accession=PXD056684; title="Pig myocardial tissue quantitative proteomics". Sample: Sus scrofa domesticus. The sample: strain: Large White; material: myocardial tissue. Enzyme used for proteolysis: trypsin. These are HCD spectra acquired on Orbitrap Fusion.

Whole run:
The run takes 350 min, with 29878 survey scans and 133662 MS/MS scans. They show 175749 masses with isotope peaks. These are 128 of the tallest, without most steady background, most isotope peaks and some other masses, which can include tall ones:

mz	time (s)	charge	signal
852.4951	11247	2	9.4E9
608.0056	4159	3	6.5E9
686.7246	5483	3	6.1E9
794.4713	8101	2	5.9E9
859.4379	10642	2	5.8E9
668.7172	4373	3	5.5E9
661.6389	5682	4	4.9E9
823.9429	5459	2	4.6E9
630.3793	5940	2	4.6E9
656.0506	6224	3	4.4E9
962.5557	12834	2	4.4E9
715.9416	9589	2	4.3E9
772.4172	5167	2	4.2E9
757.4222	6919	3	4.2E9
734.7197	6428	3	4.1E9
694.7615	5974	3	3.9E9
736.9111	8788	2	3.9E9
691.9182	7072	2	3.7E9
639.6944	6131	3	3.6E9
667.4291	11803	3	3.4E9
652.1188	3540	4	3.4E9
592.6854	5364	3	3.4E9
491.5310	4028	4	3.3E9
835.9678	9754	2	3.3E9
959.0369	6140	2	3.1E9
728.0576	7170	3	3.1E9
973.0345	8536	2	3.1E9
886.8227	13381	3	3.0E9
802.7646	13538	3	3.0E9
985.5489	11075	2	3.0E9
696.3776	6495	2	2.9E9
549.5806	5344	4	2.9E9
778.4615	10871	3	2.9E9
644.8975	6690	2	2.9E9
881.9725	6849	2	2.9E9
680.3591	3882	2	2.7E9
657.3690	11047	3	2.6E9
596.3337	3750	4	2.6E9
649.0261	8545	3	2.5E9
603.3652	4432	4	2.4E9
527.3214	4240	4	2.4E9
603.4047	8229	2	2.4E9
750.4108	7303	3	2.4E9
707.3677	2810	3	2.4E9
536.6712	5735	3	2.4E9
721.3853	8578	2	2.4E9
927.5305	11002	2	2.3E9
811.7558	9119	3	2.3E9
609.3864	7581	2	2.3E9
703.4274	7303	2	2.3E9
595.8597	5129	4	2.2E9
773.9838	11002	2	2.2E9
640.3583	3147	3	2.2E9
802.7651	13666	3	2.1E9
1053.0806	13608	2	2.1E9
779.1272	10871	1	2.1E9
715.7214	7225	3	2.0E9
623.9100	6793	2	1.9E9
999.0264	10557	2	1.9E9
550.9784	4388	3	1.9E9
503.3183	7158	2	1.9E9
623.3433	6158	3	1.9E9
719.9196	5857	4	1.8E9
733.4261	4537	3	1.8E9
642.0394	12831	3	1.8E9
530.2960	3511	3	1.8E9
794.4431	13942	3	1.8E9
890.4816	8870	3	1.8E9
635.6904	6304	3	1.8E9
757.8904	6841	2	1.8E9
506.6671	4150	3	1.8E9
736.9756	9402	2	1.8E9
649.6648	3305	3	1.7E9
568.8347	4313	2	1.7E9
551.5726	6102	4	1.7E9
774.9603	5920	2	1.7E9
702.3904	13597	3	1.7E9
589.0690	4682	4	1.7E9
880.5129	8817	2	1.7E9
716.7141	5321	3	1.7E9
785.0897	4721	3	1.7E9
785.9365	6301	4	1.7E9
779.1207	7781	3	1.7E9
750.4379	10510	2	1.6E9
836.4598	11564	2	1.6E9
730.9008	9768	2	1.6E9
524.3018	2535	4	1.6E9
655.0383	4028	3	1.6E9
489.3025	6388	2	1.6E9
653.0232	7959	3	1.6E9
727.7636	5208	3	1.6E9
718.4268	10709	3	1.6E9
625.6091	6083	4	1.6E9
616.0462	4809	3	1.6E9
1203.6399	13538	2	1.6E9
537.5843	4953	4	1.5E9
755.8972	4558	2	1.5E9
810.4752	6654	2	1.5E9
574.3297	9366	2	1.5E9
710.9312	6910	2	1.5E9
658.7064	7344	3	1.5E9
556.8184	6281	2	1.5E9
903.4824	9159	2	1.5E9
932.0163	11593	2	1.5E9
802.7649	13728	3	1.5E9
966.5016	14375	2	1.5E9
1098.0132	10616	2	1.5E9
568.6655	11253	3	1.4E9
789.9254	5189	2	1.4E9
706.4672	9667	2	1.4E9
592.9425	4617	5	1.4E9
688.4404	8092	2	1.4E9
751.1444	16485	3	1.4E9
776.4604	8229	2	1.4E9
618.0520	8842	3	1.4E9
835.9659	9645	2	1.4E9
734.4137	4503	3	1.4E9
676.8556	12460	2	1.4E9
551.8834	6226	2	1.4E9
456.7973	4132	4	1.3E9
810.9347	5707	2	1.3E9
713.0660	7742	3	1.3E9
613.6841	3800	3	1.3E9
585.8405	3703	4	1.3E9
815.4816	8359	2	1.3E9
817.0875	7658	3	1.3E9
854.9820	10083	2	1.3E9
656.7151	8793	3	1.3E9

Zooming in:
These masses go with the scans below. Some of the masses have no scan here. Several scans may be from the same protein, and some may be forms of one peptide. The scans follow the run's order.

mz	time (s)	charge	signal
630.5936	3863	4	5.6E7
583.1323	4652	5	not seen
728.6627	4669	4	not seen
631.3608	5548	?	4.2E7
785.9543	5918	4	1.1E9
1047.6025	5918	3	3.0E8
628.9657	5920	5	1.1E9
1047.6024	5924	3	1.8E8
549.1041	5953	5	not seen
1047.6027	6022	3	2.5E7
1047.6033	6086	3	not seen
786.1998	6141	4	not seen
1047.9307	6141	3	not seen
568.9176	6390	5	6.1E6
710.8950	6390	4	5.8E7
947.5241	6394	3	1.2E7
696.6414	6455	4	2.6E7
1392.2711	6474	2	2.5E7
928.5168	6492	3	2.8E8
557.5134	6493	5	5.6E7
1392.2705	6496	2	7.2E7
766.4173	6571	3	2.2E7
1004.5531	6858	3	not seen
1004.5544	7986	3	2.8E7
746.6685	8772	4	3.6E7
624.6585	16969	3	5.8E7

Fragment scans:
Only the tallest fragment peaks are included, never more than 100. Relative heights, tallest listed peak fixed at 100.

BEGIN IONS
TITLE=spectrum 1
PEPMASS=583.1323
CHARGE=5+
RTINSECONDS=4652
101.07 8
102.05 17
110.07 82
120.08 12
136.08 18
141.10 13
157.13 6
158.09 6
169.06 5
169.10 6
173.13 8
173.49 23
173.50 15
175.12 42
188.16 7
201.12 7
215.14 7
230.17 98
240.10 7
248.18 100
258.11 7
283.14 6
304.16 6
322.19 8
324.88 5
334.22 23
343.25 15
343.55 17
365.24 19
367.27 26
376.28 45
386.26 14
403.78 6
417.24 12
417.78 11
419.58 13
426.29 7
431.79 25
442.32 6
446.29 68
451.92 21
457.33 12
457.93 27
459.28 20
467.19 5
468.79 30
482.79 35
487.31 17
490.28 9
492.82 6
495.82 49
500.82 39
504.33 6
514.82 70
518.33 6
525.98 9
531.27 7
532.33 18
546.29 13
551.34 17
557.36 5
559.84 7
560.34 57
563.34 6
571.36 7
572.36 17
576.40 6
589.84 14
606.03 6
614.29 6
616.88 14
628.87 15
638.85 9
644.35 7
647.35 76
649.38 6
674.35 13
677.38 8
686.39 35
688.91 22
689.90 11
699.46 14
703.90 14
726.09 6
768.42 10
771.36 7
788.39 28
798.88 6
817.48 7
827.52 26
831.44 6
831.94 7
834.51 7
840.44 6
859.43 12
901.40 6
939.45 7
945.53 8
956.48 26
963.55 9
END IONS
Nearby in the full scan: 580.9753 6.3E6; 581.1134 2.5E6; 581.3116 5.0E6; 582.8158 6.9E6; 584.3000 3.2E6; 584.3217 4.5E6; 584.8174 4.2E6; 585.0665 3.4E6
Candidate: VK(+229.16)LEQHVDDLEGSLEQEK(+229.16)K(+229.16)
Conf.: 99%
Protein: Myosin-7 (MYH7, P79293)
Identified fragments:
| m/z | ion |
|---|---|
| 230.17 | tag ion |
| 110.07 | imm. H |
| 647.35 | b9^2 |
| 560.34 | y5^2 |
| 495.82 | y4^2 |
| 376.28 | y1 |
| 482.79 | b6^2 |
| 827.52 | b5 |
| 367.27 | y2^2 |
| 431.79 | y3^2 |
| 688.91 | y8^2 |
| 532.33 | b7^2 |
| 487.31 | y4-17^2 |
| 551.34 | y5-18^2 |
| 102.05 | imm. E |
| 703.90 | b10^2 |
| 699.46 | b4 |
| 589.84 | b8^2 |
| 616.88 | y6^2 |
| 457.33 | b2 |
| 768.42 | b11^2 |
| 638.85 | b9-17^2 |
| 101.07 | imm. Q |
| 831.94 | b13-18^2 M+1 |
| 831.44 | b13-18^2 |
| 840.44 | b13^2 |
| 467.19 | int. HVDD |

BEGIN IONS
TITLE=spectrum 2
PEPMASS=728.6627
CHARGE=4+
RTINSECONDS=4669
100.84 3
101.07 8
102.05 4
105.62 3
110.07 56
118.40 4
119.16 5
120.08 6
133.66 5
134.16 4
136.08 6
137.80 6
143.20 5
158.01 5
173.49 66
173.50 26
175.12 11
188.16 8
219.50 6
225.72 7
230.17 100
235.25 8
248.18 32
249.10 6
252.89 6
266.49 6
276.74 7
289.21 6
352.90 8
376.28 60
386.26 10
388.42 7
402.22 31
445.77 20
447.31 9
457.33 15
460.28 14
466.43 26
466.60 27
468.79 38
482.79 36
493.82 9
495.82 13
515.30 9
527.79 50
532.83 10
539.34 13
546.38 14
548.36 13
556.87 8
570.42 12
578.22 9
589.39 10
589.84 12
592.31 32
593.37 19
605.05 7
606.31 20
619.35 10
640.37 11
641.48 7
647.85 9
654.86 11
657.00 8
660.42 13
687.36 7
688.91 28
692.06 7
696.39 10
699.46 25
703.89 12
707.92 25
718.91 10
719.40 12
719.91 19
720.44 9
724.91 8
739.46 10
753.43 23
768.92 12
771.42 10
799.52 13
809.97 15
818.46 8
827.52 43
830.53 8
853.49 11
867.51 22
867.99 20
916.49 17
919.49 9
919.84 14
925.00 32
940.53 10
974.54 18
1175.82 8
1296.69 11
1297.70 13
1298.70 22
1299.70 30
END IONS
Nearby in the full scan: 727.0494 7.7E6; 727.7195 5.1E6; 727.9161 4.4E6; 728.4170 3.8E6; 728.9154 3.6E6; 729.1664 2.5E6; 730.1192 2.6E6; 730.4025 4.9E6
The same neutral mass as scan 1, at another charge and at about the same time. Recurring here: scan 1's b4, b5, b6^2, b8^2, b10^2, y1, y4^2 and y8^2.
Candidate: VK(+229.16)LEQHVDDLEGSLEQEK(+229.16)K(+229.16)
Conf.: 99%
Protein: Myosin-7 (MYH7, P79293)
Identified fragments:
| m/z | ion |
|---|---|
| 230.17 | tag ion |
| 376.28 | y1 |
| 110.07 | imm. H |
| 827.52 | b5 |
| 482.79 | b6^2 |
| 925.00 | y12^2 |
| 688.91 | y8^2 |
| 699.46 | b4 |
| 753.43 | y9^2 |
| 974.54 | y13^2 |
| 916.49 | y12-17^2 |
| 809.97 | y10^2 |
| 457.33 | b2 |
| 495.82 | y4^2 |
| 799.52 | a5 |
| 703.89 | b10^2 |
| 589.84 | b8^2 |
| 570.42 | b3 |
| 101.07 | imm. Q |
| 102.05 | imm. E |

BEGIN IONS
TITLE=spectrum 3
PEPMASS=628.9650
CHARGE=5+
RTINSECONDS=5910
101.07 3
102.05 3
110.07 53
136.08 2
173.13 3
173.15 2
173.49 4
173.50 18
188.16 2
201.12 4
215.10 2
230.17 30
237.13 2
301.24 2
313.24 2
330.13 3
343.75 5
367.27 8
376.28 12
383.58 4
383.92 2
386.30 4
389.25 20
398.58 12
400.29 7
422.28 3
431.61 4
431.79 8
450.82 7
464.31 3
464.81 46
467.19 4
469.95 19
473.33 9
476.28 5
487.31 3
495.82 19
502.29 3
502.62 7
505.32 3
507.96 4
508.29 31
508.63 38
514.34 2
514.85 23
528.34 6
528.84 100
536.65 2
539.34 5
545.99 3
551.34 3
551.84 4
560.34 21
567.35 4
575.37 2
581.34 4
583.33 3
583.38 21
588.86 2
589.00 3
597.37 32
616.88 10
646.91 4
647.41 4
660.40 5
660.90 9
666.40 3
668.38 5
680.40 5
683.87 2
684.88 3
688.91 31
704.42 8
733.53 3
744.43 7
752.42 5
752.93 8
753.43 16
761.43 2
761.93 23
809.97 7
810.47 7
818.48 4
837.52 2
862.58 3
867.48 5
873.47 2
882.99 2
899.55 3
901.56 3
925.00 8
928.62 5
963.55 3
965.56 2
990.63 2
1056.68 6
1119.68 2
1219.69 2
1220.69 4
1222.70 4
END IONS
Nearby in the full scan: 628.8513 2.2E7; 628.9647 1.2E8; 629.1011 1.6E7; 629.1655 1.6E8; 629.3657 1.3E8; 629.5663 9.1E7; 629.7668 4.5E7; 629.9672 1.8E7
Relative to scan 1, this peptide measures about 229.16 Da heavier. Shared peaks include scan 1's y1, y2^2, y3^2, y4^2, y5^2, y6^2 and y8^2. Moved by the same mass, divided by the ion's charge: that scan's b4 to 928.62, b5 to 1056.68, b6^2 to 597.37, b7^2 to 646.91, b8^2 to 704.42.
Candidate: (+229.16)-VK(+229.16)LEQHVDDLEGSLEQEK(+229.16)K(+229.16)
Conf.: 99%
Protein: Myosin-7 (MYH7, P79293)
Identified fragments:
| m/z | ion |
|---|---|
| 528.84 | b5^2 |
| 110.07 | imm. H |
| 464.81 | b4^2 |
| 508.63 | b9^3 M+1 |
| 597.37 | b6^2 |
| 508.29 | b9^3 |
| 688.91 | y8^2 |
| 230.17 | tag ion |
| 761.93 | b9^2 |
| 560.34 | y5^2 |
| 469.95 | b8^3 |
| 495.82 | y4^2 |
| 753.43 | y9^2 |
| 376.28 | y1 |
| 398.58 | b6^3 |
| 616.88 | y6^2 |
| 367.27 | y2^2 |
| 704.42 | b8^2 |
| 431.79 | y3^2 |
| 752.93 | b9-18^2 |
| 925.00 | y12^2 |
| 810.47 | y10^2 M+1 |
| 809.97 | y10^2 |
| 502.62 | y9^3 |
| 400.29 | b3^2 |
| 744.43 | y9-18^2 |
| 1056.68 | b5 |
| 660.40 | y7^2 |
| 343.75 | b2^2 |
| 867.48 | y11^2 |
| 928.62 | b4 |
| 680.40 | y8-17^2 |
| 818.48 | b10^2 |
| 647.41 | b7^2 M+1 |
| 431.61 | b7^3 |
| 201.12 | int. SL |
| 467.19 | int. HVDD |
| 646.91 | b7^2 |
| 551.84 | y5-18^2 M+1 |
| 330.13 | int. VDD |
| 551.34 | y5-18^2 |
| 101.07 | imm. Q |
| 487.31 | y4-17^2 |
| 102.05 | imm. E |
| 545.99 | b10^3 |
| 862.58 | y3 |
| 589.00 | b11^3 |
| 173.13 | int. SL-28 |
| 733.53 | y2 |
| 990.63 | y4 |
| 237.13 | int. HV |
| 588.86 | b6-17^2 |
| 882.99 | b11^2 |
| 215.10 | int. VD |
| 1119.68 | y5 |
| 301.24 | a1 |

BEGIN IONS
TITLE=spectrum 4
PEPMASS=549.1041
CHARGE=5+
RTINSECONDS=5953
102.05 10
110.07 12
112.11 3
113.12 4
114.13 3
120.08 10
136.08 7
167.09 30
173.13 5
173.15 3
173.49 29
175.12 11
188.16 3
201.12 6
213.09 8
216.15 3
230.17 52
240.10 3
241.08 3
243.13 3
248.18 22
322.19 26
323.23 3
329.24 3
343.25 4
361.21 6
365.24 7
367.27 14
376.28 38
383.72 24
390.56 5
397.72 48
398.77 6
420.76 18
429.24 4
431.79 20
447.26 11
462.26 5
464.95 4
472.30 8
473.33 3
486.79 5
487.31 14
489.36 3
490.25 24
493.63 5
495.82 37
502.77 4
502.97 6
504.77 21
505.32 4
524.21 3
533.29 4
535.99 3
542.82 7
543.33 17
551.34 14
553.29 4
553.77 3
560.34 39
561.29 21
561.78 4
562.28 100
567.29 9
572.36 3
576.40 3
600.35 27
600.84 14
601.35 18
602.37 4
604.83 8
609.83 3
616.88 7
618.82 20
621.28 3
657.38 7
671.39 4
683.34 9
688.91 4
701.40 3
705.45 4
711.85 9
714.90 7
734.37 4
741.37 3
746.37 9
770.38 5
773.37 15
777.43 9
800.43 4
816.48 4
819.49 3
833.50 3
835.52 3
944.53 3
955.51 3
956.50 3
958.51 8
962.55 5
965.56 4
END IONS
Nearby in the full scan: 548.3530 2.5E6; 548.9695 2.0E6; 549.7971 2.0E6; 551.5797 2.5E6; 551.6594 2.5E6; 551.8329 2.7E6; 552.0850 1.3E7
Compared with scan 2, this peptide measures about 170.14 Da lighter. The peaks in common include scan 2's y1, y4^2 and y8^2. Moved by the same mass, divided by the ion's charge: that scan's b6^2 to 397.72 (b4^2 here), b8^2 to 504.77 (b6^2 here), b10^2 to 618.82 (b8^2 here).
Candidate: (+229.16)-LEQH(+57.02)VDDLEGSLEQEK(+229.16)K(+229.16)
Conf.: 75%
Protein: Myosin-7 (MYH7, P79293), if the peptide is right
Identified fragments:
| m/z | ion |
|---|---|
| 562.28 | b7^2 |
| 230.17 | tag ion |
| 397.72 | b4^2 |
| 560.34 | y5^2 |
| 376.28 | y1 |
| 495.82 | y4^2 |
| 600.35 | b3 |
| 504.77 | b6^2 |
| 431.79 | y3^2 |
| 618.82 | b8^2 |
| 487.31 | y4-17^2 |
| 551.34 | y5-18^2 |
| 367.27 | y2^2 |
| 110.07 | imm. H |
| 447.26 | b5^2 |
| 102.05 | imm. E |
| 683.34 | b9^2 |
| 711.85 | b10^2 |
| 746.37 | b11-18^2 |
| 472.30 | b2 |
| 616.88 | y6^2 |
| 201.12 | int. SL |
| 173.13 | int. SL-28 |
| 343.25 | b1 |
| 688.91 | y8^2 |
| 429.24 | y14^5 |
| 572.36 | a3 |
| 524.21 | int. H(+57.02)VDD |
| 553.77 | b7-17^2 |
| 243.13 | int. LE |

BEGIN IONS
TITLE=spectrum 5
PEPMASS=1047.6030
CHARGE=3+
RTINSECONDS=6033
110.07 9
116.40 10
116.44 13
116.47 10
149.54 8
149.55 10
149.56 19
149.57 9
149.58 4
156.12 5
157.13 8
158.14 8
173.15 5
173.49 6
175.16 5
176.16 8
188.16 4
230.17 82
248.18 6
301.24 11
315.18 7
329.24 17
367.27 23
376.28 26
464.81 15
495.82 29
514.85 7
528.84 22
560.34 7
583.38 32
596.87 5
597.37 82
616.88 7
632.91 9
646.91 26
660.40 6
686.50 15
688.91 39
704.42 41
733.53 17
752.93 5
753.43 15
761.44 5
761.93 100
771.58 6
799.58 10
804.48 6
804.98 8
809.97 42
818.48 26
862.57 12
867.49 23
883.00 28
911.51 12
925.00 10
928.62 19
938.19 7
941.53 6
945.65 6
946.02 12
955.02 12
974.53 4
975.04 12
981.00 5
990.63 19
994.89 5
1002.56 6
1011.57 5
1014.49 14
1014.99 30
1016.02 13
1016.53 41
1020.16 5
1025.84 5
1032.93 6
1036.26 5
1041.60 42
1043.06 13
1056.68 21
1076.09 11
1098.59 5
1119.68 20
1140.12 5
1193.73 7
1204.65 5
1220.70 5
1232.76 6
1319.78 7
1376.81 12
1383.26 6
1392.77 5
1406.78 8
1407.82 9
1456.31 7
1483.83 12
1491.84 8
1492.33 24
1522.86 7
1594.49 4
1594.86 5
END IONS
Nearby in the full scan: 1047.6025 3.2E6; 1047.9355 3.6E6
The same neutral mass as scan 3, at another charge, but 2 min later. Recurring here: scan 3's y5^2, y6^2, y7^2, y8^2, y9^2, y10^2, y11^2 and y12^2.
Candidate: (+229.16)-VK(+229.16)LEQHVDDLEGSLEQEK(+229.16)K(+229.16)
Conf.: 99%
Protein: Myosin-7 (MYH7, P79293)
Identified fragments:
| m/z | ion |
|---|---|
| 761.93 | b9^2 |
| 597.37 | b6^2 |
| 230.17 | tag ion |
| 809.97 | y10^2 |
| 1041.60 | prec-18^3 |
| 704.42 | b8^2 |
| 688.91 | y8^2 |
| 495.82 | y4^2 |
| 883.00 | b11^2 |
| 376.28 | y1 |
| 818.48 | b10^2 |
| 646.91 | b7^2 |
| 867.49 | y11^2 |
| 367.27 | y2^2 |
| 528.84 | b5^2 |
| 1056.68 | b5 |
| 1119.68 | y5 |
| 990.63 | y4 |
| 928.62 | b4 |
| 329.24 | b1 |
| 733.53 | y2 |
| 464.81 | b4^2 |
| 753.43 | y9^2 |
| 686.50 | b2 |
| 1043.06 | y14^2 |
| 911.51 | b12^2 |
| 946.02 | b13-18^2 |
| 955.02 | b13^2 |
| 862.57 | y3 |
| 1376.81 | y8 |
| 301.24 | a1 |
| 1076.09 | b15^2 |
| 799.58 | b3 |
| 925.00 | y12^2 |
| 110.07 | imm. H |
| 1406.78 | y18^2 |
| 1319.78 | y7 |
| 560.34 | y5^2 |
| 1193.73 | b6 |
| 616.88 | y6^2 |
| 1522.86 | b9 |
| 938.19 | y18^3 |
| 771.58 | a3 |
| 660.40 | y7^2 |
| 1232.76 | y6 |
| 1002.56 | b14-18^2 |
| 1383.26 | b18^2 |
| 1140.12 | b16^2 |
| 1098.59 | y15-17^2 |
| 752.93 | b9-18^2 |
| 1011.57 | b14^2 |
| 1204.65 | b17^2 |
| 974.53 | y13^2 |

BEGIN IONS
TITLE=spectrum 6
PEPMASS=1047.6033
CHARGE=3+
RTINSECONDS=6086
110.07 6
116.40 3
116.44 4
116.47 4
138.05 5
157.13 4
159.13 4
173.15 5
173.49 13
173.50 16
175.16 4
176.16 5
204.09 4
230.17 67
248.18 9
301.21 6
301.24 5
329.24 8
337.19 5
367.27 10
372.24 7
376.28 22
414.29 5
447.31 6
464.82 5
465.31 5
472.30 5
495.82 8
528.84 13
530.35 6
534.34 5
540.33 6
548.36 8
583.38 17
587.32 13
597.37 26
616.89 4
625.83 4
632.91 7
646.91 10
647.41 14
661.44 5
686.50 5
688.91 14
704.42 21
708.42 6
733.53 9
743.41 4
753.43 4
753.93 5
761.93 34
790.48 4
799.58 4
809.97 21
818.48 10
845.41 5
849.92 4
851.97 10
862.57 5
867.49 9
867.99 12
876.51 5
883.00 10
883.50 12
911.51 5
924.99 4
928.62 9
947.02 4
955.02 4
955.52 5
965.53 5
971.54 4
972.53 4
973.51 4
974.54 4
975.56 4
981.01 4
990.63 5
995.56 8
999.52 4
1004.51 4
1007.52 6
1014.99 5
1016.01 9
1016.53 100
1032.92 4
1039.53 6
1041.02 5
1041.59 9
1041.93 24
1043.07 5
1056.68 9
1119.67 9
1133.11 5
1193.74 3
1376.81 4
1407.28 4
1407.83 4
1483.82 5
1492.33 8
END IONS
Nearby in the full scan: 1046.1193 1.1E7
The same neutral mass as scan 3, at another charge, but 3 min later. Recurring here: that scan's y4^2, y5, y6^2, y8^2, y9^2, y10^2, y11^2 and y12^2.
Candidate: (+229.16)-VK(+229.16)LEQHVDDLEGSLEQEK(+229.16)K(+229.16)
Conf.: 99%
Protein: Myosin-7 (MYH7, P79293)
Identified fragments:
| m/z | ion |
|---|---|
| 230.17 | tag ion |
| 761.93 | b9^2 |
| 597.37 | b6^2 |
| 1041.93 | prec-17^3 |
| 376.28 | y1 |
| 809.97 | y10^2 |
| 704.42 | b8^2 |
| 688.91 | y8^2 |
| 647.41 | b7^2 M+1 |
| 528.84 | b5^2 |
| 883.50 | b11^2 M+1 |
| 867.99 | y11^2 M+1 |
| 646.91 | b7^2 |
| 367.27 | y2^2 |
| 883.00 | b11^2 |
| 818.48 | b10^2 |
| 1056.68 | b5 |
| 1119.67 | y5 |
| 1041.59 | prec-18^3 |
| 928.62 | b4 |
| 867.49 | y11^2 |
| 733.53 | y2 |
| 495.82 | y4^2 |
| 329.24 | b1 |
| 110.07 | imm. H |
| 686.50 | b2 |
| 911.51 | b12^2 |
| 955.52 | b13^2 M+1 |
| 1043.07 | y14^2 |
| 301.24 | a1 |
| 862.57 | y3 |
| 753.93 | y9^2 M+1 |
| 990.63 | y4 |
| 965.53 | y13-18^2 |
| 464.82 | b4^2 |
| 753.43 | y9^2 |
| 799.58 | b3 |
| 974.54 | y13^2 |
| 1407.83 | b8 |
| 616.89 | y6^2 |
| 1376.81 | y8 |
| 955.02 | b13^2 |
| 924.99 | y12^2 |
| 1193.74 | b6 |

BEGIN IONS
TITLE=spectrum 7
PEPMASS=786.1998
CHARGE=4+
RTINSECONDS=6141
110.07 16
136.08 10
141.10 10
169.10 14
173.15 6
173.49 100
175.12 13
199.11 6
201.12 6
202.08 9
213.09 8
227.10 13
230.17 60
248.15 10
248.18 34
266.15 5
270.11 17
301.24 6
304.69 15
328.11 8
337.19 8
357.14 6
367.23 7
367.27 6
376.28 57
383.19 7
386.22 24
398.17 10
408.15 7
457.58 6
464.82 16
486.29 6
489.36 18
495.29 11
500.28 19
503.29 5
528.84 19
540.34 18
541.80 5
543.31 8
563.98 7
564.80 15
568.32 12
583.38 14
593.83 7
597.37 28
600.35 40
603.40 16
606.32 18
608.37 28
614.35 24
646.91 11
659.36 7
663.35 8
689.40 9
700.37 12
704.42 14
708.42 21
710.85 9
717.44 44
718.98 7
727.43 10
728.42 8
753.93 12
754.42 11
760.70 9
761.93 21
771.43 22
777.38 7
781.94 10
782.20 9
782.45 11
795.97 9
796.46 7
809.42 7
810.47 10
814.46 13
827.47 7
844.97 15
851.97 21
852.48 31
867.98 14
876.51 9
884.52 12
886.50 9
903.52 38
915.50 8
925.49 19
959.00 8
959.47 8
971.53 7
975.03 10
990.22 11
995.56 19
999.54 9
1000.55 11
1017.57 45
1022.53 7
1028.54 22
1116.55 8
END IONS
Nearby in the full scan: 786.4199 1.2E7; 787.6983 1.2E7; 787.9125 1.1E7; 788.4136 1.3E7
Relative to scan 3, the neutral mass is about 0.98 Da heavier. The peaks in common include that scan's b4^2, b5^2, b6^2, b7^2, b8^2, b9^2, y1 and y2^2. Moved by the same mass, divided by the ion's charge: that scan's y8^2 to 689.40, y10^2 to 810.47, y11^2 to 867.98, y12^2 to 925.49.
Candidate: (+229.16)-VK(+229.16)LEQHVDDLEGSLEQ(+0.98)EK(+229.16)K(+229.16)
Conf.: 90%
Protein: Myosin-7 (MYH7, P79293)
Identified fragments:
| m/z | ion |
|---|---|
| 230.17 | tag ion |
| 376.28 | y1 |
| 597.37 | b6^2 |
| 608.37 | y6-18^2 |
| 761.93 | b9^2 |
| 528.84 | b5^2 |
| 925.49 | y12^2 |
| 110.07 | imm. H |
| 464.82 | b4^2 |
| 867.98 | y11^2 |
| 704.42 | b8^2 |
| 782.45 | prec-17^4 M+2 |
| 646.91 | b7^2 |
| 781.94 | prec-17^4 |
| 810.47 | y10^2 |
| 975.03 | y13^2 |
| 782.20 | prec-17^4 M+1 |
| 689.40 | y8^2 |
| 367.27 | y2^2 |
| 301.24 | a1 |

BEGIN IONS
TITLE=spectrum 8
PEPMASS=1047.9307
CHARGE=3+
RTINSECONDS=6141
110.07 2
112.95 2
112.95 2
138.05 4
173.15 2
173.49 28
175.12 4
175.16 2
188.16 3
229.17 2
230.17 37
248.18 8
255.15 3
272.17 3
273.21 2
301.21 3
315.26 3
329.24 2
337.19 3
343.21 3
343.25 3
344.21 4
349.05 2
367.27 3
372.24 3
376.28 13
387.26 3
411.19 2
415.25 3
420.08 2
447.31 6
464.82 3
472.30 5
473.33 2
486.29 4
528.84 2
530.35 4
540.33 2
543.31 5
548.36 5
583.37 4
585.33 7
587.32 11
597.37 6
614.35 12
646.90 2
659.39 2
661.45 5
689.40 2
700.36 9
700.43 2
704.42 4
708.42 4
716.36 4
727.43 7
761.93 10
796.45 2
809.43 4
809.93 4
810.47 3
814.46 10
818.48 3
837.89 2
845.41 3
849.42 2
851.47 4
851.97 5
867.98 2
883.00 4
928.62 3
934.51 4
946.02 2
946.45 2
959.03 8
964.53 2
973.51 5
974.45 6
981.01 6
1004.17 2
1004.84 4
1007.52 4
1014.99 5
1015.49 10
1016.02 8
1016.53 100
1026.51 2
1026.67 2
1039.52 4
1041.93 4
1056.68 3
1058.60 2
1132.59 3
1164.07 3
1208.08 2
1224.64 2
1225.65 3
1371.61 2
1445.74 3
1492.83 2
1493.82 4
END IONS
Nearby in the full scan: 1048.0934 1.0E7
The same neutral mass as scan 7, in a different charge state and at about the same time. The peaks in common include scan 7's b7^2, b8^2, b9^2, y1, y2^2, y8^2, y10^2 and y11^2.
Candidate: (+229.16)-VK(+229.16)LEQHVDDLEGSLEQ(+0.98)EK(+229.16)K(+229.16)
Conf.: 80%
Protein: Myosin-7 (MYH7, P79293), if the peptide is right
Identified fragments:
| m/z | ion |
|---|---|
| 230.17 | tag ion |
| 376.28 | y1 |
| 761.93 | b9^2 |
| 597.37 | b6^2 |
| 883.00 | b11^2 |
| 704.42 | b8^2 |
| 1041.93 | prec-18^3 |
| 818.48 | b10^2 |
| 928.62 | b4 |
| 367.27 | y2^2 |
| 1056.68 | b5 |
| 464.82 | b4^2 |
| 810.47 | y10^2 |
| 329.24 | b1 |
| 646.90 | b7^2 |
| 867.98 | y11^2 |
| 689.40 | y8^2 |
| 528.84 | b5^2 |
| 946.02 | b13-18^2 |
| 110.07 | imm. H |

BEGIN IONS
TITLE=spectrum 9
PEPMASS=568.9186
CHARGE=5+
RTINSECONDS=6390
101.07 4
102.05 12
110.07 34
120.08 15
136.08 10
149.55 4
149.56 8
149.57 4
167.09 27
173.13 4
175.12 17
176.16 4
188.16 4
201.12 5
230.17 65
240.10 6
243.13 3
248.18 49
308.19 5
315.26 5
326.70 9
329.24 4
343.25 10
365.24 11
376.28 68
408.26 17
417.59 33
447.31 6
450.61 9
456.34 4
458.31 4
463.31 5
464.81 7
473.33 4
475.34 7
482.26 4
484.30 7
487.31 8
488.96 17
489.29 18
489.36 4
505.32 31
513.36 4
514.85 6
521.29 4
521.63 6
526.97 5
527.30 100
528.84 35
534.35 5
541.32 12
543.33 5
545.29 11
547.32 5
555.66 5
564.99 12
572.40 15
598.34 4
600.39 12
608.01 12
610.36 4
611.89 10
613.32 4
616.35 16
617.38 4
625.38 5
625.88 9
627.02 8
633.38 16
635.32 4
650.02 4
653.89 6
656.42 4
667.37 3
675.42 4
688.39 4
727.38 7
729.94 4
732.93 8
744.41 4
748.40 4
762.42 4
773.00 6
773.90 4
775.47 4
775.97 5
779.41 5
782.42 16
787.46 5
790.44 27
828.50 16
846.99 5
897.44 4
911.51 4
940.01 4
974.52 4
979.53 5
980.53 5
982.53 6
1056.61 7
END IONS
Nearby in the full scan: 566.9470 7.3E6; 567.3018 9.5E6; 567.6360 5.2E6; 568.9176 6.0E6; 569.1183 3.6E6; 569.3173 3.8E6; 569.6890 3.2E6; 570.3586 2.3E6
Against scan 5, the neutral mass is about 300.23 Da lighter. Shared peaks include that scan's b1, b4^2, b5^2 and y1.
Candidate: (+229.16)-VK(+229.16)LEQH(+57.02)VDDLEGSLEQEK(+229.16)
Conf.: 90%
Protein: Myosin-7 (MYH7, P79293)
Identified fragments:
| m/z | ion |
|---|---|
| 527.30 | b9^3 |
| 376.28 | y1 |
| 230.17 | tag ion |
| 528.84 | b5^2 |
| 110.07 | imm. H |
| 417.59 | b6^3 |
| 505.32 | y2 |
| 790.44 | b9^2 |
| 489.29 | b8^3 M+1 |
| 488.96 | b8^3 |
| 633.38 | y3 |
| 616.35 | y3-17 |
| 102.05 | imm. E |
| 608.01 | b11^3 |
| 564.99 | b10^3 |
| 600.39 | int. K(+229.16)LE |
| 625.88 | b6^2 |
| 450.61 | b7^3 |
| 627.02 | b12^3 |
| 487.31 | y2-18 |
| 732.93 | b8^2 |
| 464.81 | b4^2 |
| 308.19 | y3-18^2 |
| 846.99 | b10^2 |
| 201.12 | int. SL |
| 974.52 | b13-18^2 |
| 329.24 | b1 |
| 762.42 | y4 |
| 173.13 | int. SL-28 |
| 101.07 | imm. Q |
| 744.41 | y4-18 |
| 911.51 | b11^2 |
| 675.42 | b7^2 |
| 940.01 | b12^2 |
| 243.13 | int. LE |

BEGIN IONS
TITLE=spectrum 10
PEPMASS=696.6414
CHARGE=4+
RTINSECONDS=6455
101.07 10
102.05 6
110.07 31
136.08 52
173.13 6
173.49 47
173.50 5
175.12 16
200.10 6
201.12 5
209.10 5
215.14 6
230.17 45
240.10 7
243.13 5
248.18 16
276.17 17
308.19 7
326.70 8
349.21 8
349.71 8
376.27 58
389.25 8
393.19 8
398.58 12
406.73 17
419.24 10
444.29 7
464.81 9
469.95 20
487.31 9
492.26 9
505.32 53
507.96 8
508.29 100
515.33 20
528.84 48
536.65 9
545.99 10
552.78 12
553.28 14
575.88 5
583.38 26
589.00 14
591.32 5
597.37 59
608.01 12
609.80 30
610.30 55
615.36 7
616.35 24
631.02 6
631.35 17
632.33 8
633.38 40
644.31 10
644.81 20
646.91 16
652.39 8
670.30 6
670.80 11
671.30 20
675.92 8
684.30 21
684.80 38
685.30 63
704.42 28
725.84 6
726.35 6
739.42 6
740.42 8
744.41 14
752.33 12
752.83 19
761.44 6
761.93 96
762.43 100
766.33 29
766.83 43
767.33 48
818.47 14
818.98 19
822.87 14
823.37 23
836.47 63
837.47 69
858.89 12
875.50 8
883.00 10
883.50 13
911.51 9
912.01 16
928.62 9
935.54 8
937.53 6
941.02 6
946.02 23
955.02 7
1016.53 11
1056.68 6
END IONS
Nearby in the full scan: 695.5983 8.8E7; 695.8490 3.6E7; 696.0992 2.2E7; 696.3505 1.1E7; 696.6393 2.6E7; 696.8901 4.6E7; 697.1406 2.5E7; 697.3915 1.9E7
Compared with scan 9, the neutral mass is about 57.02 Da lighter. The peaks in common include scan 9's b4^2, b5^2, y1, y2 and y3. Moved by the same mass, divided by the ion's charge: that scan's b6^2 to 597.37, b6^3 to 398.58, b7^2 to 646.91, b8^2 to 704.42, b8^3 to 469.95.
Candidate: (+229.16)-VK(+229.16)LEQHVDDLEGSLEQEK(+229.16)
Conf.: 99%
Protein: Myosin-7 (MYH7, P79293)
Identified fragments:
| m/z | ion |
|---|---|
| 762.43 | b9^2 M+1 |
| 508.29 | b9^3 |
| 761.93 | b9^2 |
| 597.37 | b6^2 |
| 376.27 | y1 |
| 505.32 | y2 |
| 528.84 | b5^2 |
| 230.17 | tag ion |
| 633.38 | y3 |
| 110.07 | imm. H |
| 704.42 | b8^2 |
| 616.35 | y3-17 |
| 946.02 | b13-18^2 |
| 469.95 | b8^3 |
| 818.98 | b10^2 M+1 |
| 631.35 | y9^2 |
| 912.01 | b12^2 M+1 |
| 646.91 | b7^2 |
| 589.00 | b11^3 |
| 818.47 | b10^2 |
| 744.41 | y4-18 |
| 883.50 | b11^2 M+1 |
| 608.01 | b12^3 |
| 398.58 | b6^3 |
| 883.00 | b11^2 |
| 101.07 | imm. Q |
| 545.99 | b10^3 |
| 911.51 | b12^2 |
| 464.81 | b4^2 |
| 928.62 | b4 |
| 487.31 | y2-18 |
| 875.50 | y5 |
| 615.36 | y3-18 |
| 308.19 | y3-18^2 |
| 955.02 | b13^2 |
| 1056.68 | b5 |
| 173.13 | int. SL-28 |
| 102.05 | imm. E |
| 215.14 | int. LE-28 |
| 201.12 | int. SL |
| 243.13 | int. LE |

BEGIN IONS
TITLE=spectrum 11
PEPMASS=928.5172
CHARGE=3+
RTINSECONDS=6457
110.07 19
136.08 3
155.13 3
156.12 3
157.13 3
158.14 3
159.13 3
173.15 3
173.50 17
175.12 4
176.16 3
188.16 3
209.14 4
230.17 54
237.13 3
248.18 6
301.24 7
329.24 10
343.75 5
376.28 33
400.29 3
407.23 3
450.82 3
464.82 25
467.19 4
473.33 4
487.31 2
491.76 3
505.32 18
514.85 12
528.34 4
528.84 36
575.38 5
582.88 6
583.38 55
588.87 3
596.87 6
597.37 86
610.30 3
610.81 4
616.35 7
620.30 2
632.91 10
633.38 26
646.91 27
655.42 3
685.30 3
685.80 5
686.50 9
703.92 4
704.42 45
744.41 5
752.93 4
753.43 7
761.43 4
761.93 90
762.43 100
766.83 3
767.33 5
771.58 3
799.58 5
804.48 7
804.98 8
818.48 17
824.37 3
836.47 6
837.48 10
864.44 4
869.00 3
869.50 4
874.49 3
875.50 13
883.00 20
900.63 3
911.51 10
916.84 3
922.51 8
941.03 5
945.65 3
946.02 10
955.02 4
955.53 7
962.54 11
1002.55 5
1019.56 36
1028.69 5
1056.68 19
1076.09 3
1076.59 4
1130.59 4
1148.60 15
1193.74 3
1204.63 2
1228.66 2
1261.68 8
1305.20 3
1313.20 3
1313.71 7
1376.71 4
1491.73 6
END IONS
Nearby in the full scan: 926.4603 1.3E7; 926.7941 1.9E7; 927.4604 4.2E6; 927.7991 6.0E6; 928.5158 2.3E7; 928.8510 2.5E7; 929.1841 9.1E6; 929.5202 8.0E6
Same neutral mass as scan 10, in a different charge state and at about the same time. Recurring here: that scan's b10^2, b11^2, b12^2, b13^2, y1, y2, y3 and y5.
Candidate: (+229.16)-VK(+229.16)LEQHVDDLEGSLEQEK(+229.16)
Conf.: 99%
Protein: Myosin-7 (MYH7, P79293)
Identified fragments:
| m/z | ion |
|---|---|
| 762.43 | b9^2 M+1 |
| 761.93 | b9^2 |
| 597.37 | b6^2 |
| 230.17 | tag ion |
| 704.42 | b8^2 |
| 528.84 | b5^2 |
| 1019.56 | y7 |
| 376.28 | y1 |
| 646.91 | b7^2 |
| 633.38 | y3 |
| 464.82 | b4^2 |
| 883.00 | b11^2 |
| 110.07 | imm. H |
| 1056.68 | b5 |
| 505.32 | y2 |
| 818.48 | b10^2 |
| 1148.60 | y8 |
| 875.50 | y5 |
| 962.54 | y6 |
| 946.02 | b13-18^2 |
| 911.51 | b12^2 |
| 329.24 | b1 |
| 686.50 | b2 |
| 1261.68 | y9 |
| 922.51 | prec-18^3 |
| 753.43 | b9-17^2 |
| 301.24 | a1 |
| 616.35 | y3-17 |
| 955.53 | b13^2 M+1 |
| 1491.73 | y11 |
| 799.58 | b3 |
| 1028.69 | a5 |
| 744.41 | y4-18 |
| 343.75 | b2^2 |
| 1376.71 | y10 |
| 752.93 | b9-18^2 |
| 1076.59 | b15^2 M+1 |
| 467.19 | int. HVDD |
| 864.44 | y13^2 |
| 1130.59 | y8-18 |
| 209.14 | int. HV-28 |
| 955.02 | b13^2 |
| 588.87 | b6-17^2 |
| 1193.74 | b6 |
| 237.13 | int. HV |
| 1076.09 | b15^2 |
| 771.58 | a3 |
| 400.29 | b3^2 |
| 487.31 | y2-18 |
| 1204.63 | b17^2 |

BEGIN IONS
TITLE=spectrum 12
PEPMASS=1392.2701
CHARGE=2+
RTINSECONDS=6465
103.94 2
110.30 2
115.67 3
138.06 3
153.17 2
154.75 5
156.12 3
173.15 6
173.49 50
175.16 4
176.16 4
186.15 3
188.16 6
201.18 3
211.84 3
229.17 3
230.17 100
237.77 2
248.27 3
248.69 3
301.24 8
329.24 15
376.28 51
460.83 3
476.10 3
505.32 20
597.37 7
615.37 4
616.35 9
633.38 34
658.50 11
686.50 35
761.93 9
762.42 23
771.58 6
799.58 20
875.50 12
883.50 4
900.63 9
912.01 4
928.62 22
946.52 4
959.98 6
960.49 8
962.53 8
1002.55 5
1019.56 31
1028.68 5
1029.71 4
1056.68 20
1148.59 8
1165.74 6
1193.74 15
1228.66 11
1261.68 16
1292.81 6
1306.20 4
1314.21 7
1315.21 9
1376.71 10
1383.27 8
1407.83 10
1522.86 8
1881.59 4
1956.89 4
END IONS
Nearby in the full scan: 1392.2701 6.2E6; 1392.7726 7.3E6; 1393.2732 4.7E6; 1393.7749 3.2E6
Same neutral mass as scan 11, at another charge and at about the same time. Recurring here: scan 11's y2, y3, y5, y6, y7, y8, y9 and y10.
Candidate: (+229.16)-VK(+229.16)LEQHVDDLEGSLEQEK(+229.16)
Conf.: 99%
Protein: Myosin-7 (MYH7, P79293)
Identified fragments:
| m/z | ion |
|---|---|
| 230.17 | tag ion |
| 376.28 | y1 |
| 686.50 | b2 |
| 633.38 | y3 |
| 1019.56 | y7 |
| 762.42 | y4 |
| 928.62 | b4 |
| 1056.68 | b5 |
| 505.32 | y2 |
| 799.58 | b3 |
| 1261.68 | y9 |
| 329.24 | b1 |
| 1193.74 | b6 |
| 875.50 | y5 |
| 658.50 | a2 |
| 1407.83 | b8 |
| 1376.71 | y10 |
| 900.63 | a4 |
| 616.35 | y3-17 |
| 761.93 | b9^2 |
| 1383.27 | prec-18^2 |
| 1148.59 | y8 |
| 301.24 | a1 |
| 1522.86 | b9 |
| 962.53 | y6 |
| 771.58 | a3 |
| 1165.74 | a6 |
| 1292.81 | b7 |
| 615.37 | y3-18 |

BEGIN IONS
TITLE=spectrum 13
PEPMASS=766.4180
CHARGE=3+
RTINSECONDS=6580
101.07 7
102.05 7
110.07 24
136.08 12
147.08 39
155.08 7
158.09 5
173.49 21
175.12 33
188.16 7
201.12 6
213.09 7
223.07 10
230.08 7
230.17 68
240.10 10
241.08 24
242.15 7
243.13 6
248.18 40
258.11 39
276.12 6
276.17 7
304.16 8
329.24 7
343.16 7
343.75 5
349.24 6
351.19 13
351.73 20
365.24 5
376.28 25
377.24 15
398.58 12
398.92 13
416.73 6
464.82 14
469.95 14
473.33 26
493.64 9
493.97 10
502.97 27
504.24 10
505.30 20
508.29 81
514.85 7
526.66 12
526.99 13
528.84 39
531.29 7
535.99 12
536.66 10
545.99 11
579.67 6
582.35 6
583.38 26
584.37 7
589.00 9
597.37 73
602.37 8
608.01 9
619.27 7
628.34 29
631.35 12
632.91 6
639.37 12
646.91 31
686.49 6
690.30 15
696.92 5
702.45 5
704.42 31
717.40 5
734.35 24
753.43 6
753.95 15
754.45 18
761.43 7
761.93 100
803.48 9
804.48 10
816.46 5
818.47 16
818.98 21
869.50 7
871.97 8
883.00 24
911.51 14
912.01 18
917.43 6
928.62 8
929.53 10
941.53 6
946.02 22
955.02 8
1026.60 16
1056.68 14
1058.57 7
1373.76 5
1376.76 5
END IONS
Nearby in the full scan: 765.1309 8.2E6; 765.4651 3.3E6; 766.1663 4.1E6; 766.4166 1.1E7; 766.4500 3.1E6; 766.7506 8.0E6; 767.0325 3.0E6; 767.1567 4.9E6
Relative to scan 12, this peptide measures about 486.29 Da lighter. The peaks in common include scan 12's b1, b2, b4, b5 and b9^2.
Candidate: (+229.16)-VK(+229.16)LEQHVDDLEGSLEQ
Conf.: 99%
Protein: Myosin-7 (MYH7, P79293)
Identified fragments:
| m/z | ion |
|---|---|
| 761.93 | b9^2 |
| 597.37 | b6^2 |
| 230.17 | tag ion |
| 147.08 | y1 |
| 528.84 | b5^2 |
| 258.11 | y2-18 |
| 646.91 | b7^2 |
| 704.42 | b8^2 |
| 110.07 | imm. H |
| 883.00 | b11^2 |
| 946.02 | b13-18^2 |
| 818.98 | b10^2 M+1 |
| 912.01 | b12^2 M+1 |
| 818.47 | b10^2 |
| 464.82 | b4^2 |
| 911.51 | b12^2 |
| 1056.68 | b5 |
| 955.02 | b13^2 |
| 928.62 | b4 |
| 329.24 | b1 |
| 102.05 | imm. E |
| 101.07 | imm. Q |
| 686.49 | b2 |
| 276.12 | y2 |
| 343.75 | b2^2 |

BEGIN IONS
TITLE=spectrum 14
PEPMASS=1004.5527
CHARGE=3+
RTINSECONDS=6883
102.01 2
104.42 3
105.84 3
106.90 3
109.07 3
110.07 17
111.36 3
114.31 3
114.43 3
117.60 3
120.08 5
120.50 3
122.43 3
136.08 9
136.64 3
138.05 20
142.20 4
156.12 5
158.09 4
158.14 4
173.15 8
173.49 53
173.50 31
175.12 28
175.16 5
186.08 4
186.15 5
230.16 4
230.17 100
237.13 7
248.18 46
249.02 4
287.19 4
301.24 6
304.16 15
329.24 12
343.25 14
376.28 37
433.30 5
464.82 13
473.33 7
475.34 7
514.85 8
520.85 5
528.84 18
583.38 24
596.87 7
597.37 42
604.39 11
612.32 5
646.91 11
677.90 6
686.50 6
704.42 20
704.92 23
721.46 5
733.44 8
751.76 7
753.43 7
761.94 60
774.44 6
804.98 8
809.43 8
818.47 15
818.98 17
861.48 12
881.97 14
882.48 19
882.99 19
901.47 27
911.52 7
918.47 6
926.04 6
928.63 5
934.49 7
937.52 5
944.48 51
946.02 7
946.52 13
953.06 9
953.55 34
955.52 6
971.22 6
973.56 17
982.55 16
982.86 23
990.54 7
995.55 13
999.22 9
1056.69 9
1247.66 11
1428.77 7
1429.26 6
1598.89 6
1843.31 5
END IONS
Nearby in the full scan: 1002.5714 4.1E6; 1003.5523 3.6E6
Relative to scan 5, this peptide measures about 129.15 Da lighter. The peaks in common include scan 5's b5^2, b6^2, b7^2, b8^2, b9^2, b10^2, b11^2 and y1. Shifted by that mass: that scan's y2 to 604.39, y3 to 733.44, y4 to 861.48, y5 to 990.54, y8 to 1247.66.
Candidate: (+229.16)-VK(+229.16)LEQHVDDLEGSLEQEK(+100.02)K(+229.16)
Conf.: 90%
Protein: Myosin-7 (MYH7, P79293)
Identified fragments:
| m/z | ion |
|---|---|
| 230.17 | tag ion |
| 761.94 | b9^2 |
| 597.37 | b6^2 |
| 376.28 | y1 |
| 704.92 | b8^2 M+1 |
| 704.42 | b8^2 |
| 882.99 | b11^2 |
| 528.84 | b5^2 |
| 818.98 | b10^2 M+1 |
| 110.07 | imm. H |
| 818.47 | b10^2 |
| 946.52 | b13-17^2 |
| 464.82 | b4^2 |
| 329.24 | b1 |
| 861.48 | y4 |
| 646.91 | b7^2 |
| 604.39 | y2 |
| 1247.66 | y8 |
| 1056.69 | b5 |
| 733.44 | y3 |
| 946.02 | b13-18^2 |
| 990.54 | y5 |
| 753.43 | b9-17^2 |
| 301.24 | a1 |
| 686.50 | b2 |
| 928.63 | b4 |

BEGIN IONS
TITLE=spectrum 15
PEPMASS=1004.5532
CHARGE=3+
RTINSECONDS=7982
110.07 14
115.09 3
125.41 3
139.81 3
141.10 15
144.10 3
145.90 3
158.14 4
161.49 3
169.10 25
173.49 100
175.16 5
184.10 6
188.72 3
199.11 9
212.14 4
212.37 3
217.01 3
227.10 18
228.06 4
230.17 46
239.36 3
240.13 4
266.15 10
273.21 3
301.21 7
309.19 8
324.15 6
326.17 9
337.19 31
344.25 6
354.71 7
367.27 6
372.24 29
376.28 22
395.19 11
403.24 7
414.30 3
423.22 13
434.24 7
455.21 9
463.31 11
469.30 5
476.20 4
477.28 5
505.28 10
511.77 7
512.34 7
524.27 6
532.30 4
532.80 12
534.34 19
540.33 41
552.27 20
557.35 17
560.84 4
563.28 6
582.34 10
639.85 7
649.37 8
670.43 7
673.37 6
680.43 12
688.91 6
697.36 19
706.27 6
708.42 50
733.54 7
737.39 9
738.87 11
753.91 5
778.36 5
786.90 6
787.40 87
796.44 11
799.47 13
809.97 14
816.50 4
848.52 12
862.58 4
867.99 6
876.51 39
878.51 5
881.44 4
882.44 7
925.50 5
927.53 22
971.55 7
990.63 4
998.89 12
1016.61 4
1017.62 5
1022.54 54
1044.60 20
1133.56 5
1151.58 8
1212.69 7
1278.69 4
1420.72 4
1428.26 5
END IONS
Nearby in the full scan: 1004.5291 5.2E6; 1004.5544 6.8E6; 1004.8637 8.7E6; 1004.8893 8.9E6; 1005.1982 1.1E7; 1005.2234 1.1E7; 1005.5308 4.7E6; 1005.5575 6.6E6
Relative to scan 1, the neutral mass is about 100.01 Da heavier. Recurring here: scan 1's y1, y2^2 and y8^2. Shifted by that mass, divided by the ion's charge: that scan's b2 to 557.35, b4 to 799.47, b5 to 927.53, b6^2 to 532.80, b7^2 to 582.34.
Candidate: (+229.16)-VK(+100.02)LEQHVDDLEGSLEQEK(+229.16)K(+229.16)
Conf.: 90%
Protein: Myosin-7 (MYH7, P79293)
Identified fragments:
| m/z | ion |
|---|---|
| 230.17 | tag ion |
| 376.28 | y1 |
| 927.53 | b5 |
| 697.36 | b9^2 |
| 557.35 | b2 |
| 110.07 | imm. H |
| 809.97 | y10^2 |
| 799.47 | b4 |
| 532.80 | b6^2 |
| 998.89 | prec-17^3 |
| 582.34 | b7^2 |
| 733.54 | y2 |
| 670.43 | b3 |
| 639.85 | b8^2 |
| 688.91 | y8^2 |
| 367.27 | y2^2 |
| 753.91 | b10^2 |
| 990.63 | y4 |
| 881.44 | b13-18^2 |
| 1278.69 | b8 |
| 862.58 | y3 |

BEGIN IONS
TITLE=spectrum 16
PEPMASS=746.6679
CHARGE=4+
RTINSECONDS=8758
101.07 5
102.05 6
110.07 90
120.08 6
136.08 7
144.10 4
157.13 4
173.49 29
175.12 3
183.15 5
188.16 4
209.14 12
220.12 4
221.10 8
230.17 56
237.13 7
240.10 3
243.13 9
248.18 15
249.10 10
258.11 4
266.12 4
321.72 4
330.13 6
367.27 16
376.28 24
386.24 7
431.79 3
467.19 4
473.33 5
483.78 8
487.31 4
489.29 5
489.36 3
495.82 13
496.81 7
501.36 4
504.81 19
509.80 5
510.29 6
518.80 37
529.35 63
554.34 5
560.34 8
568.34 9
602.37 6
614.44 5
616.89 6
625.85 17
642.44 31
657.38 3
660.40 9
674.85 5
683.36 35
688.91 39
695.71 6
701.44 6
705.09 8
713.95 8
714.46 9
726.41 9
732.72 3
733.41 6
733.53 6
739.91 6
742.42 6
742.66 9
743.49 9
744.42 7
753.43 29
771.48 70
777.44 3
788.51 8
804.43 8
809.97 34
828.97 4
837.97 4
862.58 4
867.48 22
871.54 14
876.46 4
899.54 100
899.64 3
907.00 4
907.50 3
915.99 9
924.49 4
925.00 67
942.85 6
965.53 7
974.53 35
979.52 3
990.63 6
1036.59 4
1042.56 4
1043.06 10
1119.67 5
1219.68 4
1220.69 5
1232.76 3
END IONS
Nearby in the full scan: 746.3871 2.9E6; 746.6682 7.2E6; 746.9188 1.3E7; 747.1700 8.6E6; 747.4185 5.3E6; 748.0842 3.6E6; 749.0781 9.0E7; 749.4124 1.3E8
Relative to scan 1, this peptide measures about 72.02 Da heavier. Shared peaks include scan 1's y1, y2^2, y3^2, y4^2, y5^2, y6^2 and y8^2. Moved by the same mass, divided by the ion's charge: scan 1's b2 to 529.35, b4 to 771.48, b5 to 899.54, b6^2 to 518.80, b7^2 to 568.34.
Candidate: (+229.16)-VK(+72.02)LEQHVDDLEGSLEQEK(+229.16)K(+229.16)
Conf.: 75%
Protein: Myosin-7 (MYH7, P79293), if the peptide is right
Identified fragments:
| m/z | ion |
|---|---|
| 899.54 | b5 |
| 110.07 | imm. H |
| 771.48 | b4 |
| 925.00 | y12^2 |
| 529.35 | b2 |
| 230.17 | tag ion |
| 688.91 | y8^2 |
| 518.80 | b6^2 |
| 974.53 | y13^2 |
| 683.36 | b9^2 |
| 809.97 | y10^2 |
| 642.44 | b3 |
| 753.43 | y9^2 |
| 376.28 | y1 |
| 867.48 | y11^2 |
| 625.85 | b8^2 |
| 367.27 | y2^2 |
| 871.54 | a5 |
| 495.82 | y4^2 |
| 209.14 | int. HV-28 |
| 1043.06 | y14^2 |
| 743.49 | a4 |
| 568.34 | b7^2 |
| 915.99 | y12-18^2 |
| 243.13 | int. LE |
| 742.66 | prec-17^4 M+1 |
| 660.40 | y7^2 |
| 560.34 | y5^2 |
| 804.43 | b11^2 |
| 965.53 | y13-18^2 |
| 386.24 | b4^2 |
| 237.13 | int. HV |
| 744.42 | y9-18^2 |
| 990.63 | y4 |
| 616.89 | y6^2 |
| 510.29 | b6-17^2 |
| 330.13 | int. VDD |
| 742.42 | prec-17^4 |
| 102.05 | imm. E |
| 739.91 | b10^2 |
| 733.53 | y2 |
| 695.71 | y14^3 |
| 509.80 | b6-18^2 |
| 1119.67 | y5 |
| 614.44 | a3 |
| 101.07 | imm. Q |
| 674.85 | b9-17^2 |
| 321.72 | b3^2 |
| 266.12 | int. QH |
| 862.58 | y3 |
| 1036.59 | b6 |
| 487.31 | y4-17^2 |
| 501.36 | a2 |
| 876.46 | b13^2 |
| 467.19 | int. HVDD |
| 258.11 | int. EQ |
| 431.79 | y3^2 |
| 1232.76 | y6 |
| 240.10 | int. EQ-18 |

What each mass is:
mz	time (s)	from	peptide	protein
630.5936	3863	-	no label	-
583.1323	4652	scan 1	VK(+229.16)LEQHVDDLEGSLEQEK(+229.16)K(+229.16)	MYH7
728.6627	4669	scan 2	VK(+229.16)LEQHVDDLEGSLEQEK(+229.16)K(+229.16)	MYH7
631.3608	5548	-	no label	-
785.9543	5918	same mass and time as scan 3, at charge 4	(+229.16)-VK(+229.16)LEQHVDDLEGSLEQEK(+229.16)K(+229.16)	MYH7
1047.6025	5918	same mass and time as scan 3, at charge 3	(+229.16)-VK(+229.16)LEQHVDDLEGSLEQEK(+229.16)K(+229.16)	MYH7
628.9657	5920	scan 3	(+229.16)-VK(+229.16)LEQHVDDLEGSLEQEK(+229.16)K(+229.16)	MYH7
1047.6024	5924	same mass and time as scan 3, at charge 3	(+229.16)-VK(+229.16)LEQHVDDLEGSLEQEK(+229.16)K(+229.16)	MYH7
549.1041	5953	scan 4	(+229.16)-LEQH(+57.02)VDDLEGSLEQEK(+229.16)K(+229.16) (uncertain)	MYH7, if the peptide is right
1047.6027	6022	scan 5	(+229.16)-VK(+229.16)LEQHVDDLEGSLEQEK(+229.16)K(+229.16)	MYH7
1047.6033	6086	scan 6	(+229.16)-VK(+229.16)LEQHVDDLEGSLEQEK(+229.16)K(+229.16)	MYH7
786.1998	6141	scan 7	(+229.16)-VK(+229.16)LEQHVDDLEGSLEQ(+0.98)EK(+229.16)K(+229.16)	MYH7
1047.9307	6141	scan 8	(+229.16)-VK(+229.16)LEQHVDDLEGSLEQ(+0.98)EK(+229.16)K(+229.16) (uncertain)	MYH7, if the peptide is right
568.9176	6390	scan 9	(+229.16)-VK(+229.16)LEQH(+57.02)VDDLEGSLEQEK(+229.16)	MYH7
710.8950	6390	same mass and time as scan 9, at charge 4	(+229.16)-VK(+229.16)LEQH(+57.02)VDDLEGSLEQEK(+229.16)	MYH7
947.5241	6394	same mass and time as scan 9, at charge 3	(+229.16)-VK(+229.16)LEQH(+57.02)VDDLEGSLEQEK(+229.16)	MYH7
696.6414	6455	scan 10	(+229.16)-VK(+229.16)LEQHVDDLEGSLEQEK(+229.16)	MYH7
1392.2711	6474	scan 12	(+229.16)-VK(+229.16)LEQHVDDLEGSLEQEK(+229.16)	MYH7
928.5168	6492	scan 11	(+229.16)-VK(+229.16)LEQHVDDLEGSLEQEK(+229.16)	MYH7
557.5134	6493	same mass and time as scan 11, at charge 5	(+229.16)-VK(+229.16)LEQHVDDLEGSLEQEK(+229.16)	MYH7
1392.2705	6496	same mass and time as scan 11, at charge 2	(+229.16)-VK(+229.16)LEQHVDDLEGSLEQEK(+229.16)	MYH7
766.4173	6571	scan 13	(+229.16)-VK(+229.16)LEQHVDDLEGSLEQ	MYH7
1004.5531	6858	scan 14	(+229.16)-VK(+229.16)LEQHVDDLEGSLEQEK(+100.02)K(+229.16)	MYH7
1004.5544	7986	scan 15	(+229.16)-VK(+100.02)LEQHVDDLEGSLEQEK(+229.16)K(+229.16)	MYH7
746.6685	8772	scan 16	(+229.16)-VK(+72.02)LEQHVDDLEGSLEQEK(+229.16)K(+229.16) (uncertain)	MYH7, if the peptide is right
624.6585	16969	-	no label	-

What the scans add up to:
- Scans 1, 2, 3, 5, 6, 7, 9, 10, 11, 12, 13, 14 and 15: 3 peptides of Myosin-7 (MYH7, P79293). These scans cover residues 1025-1043 of its 1935 residues. Scans 4, 8 and 16 may belong here too.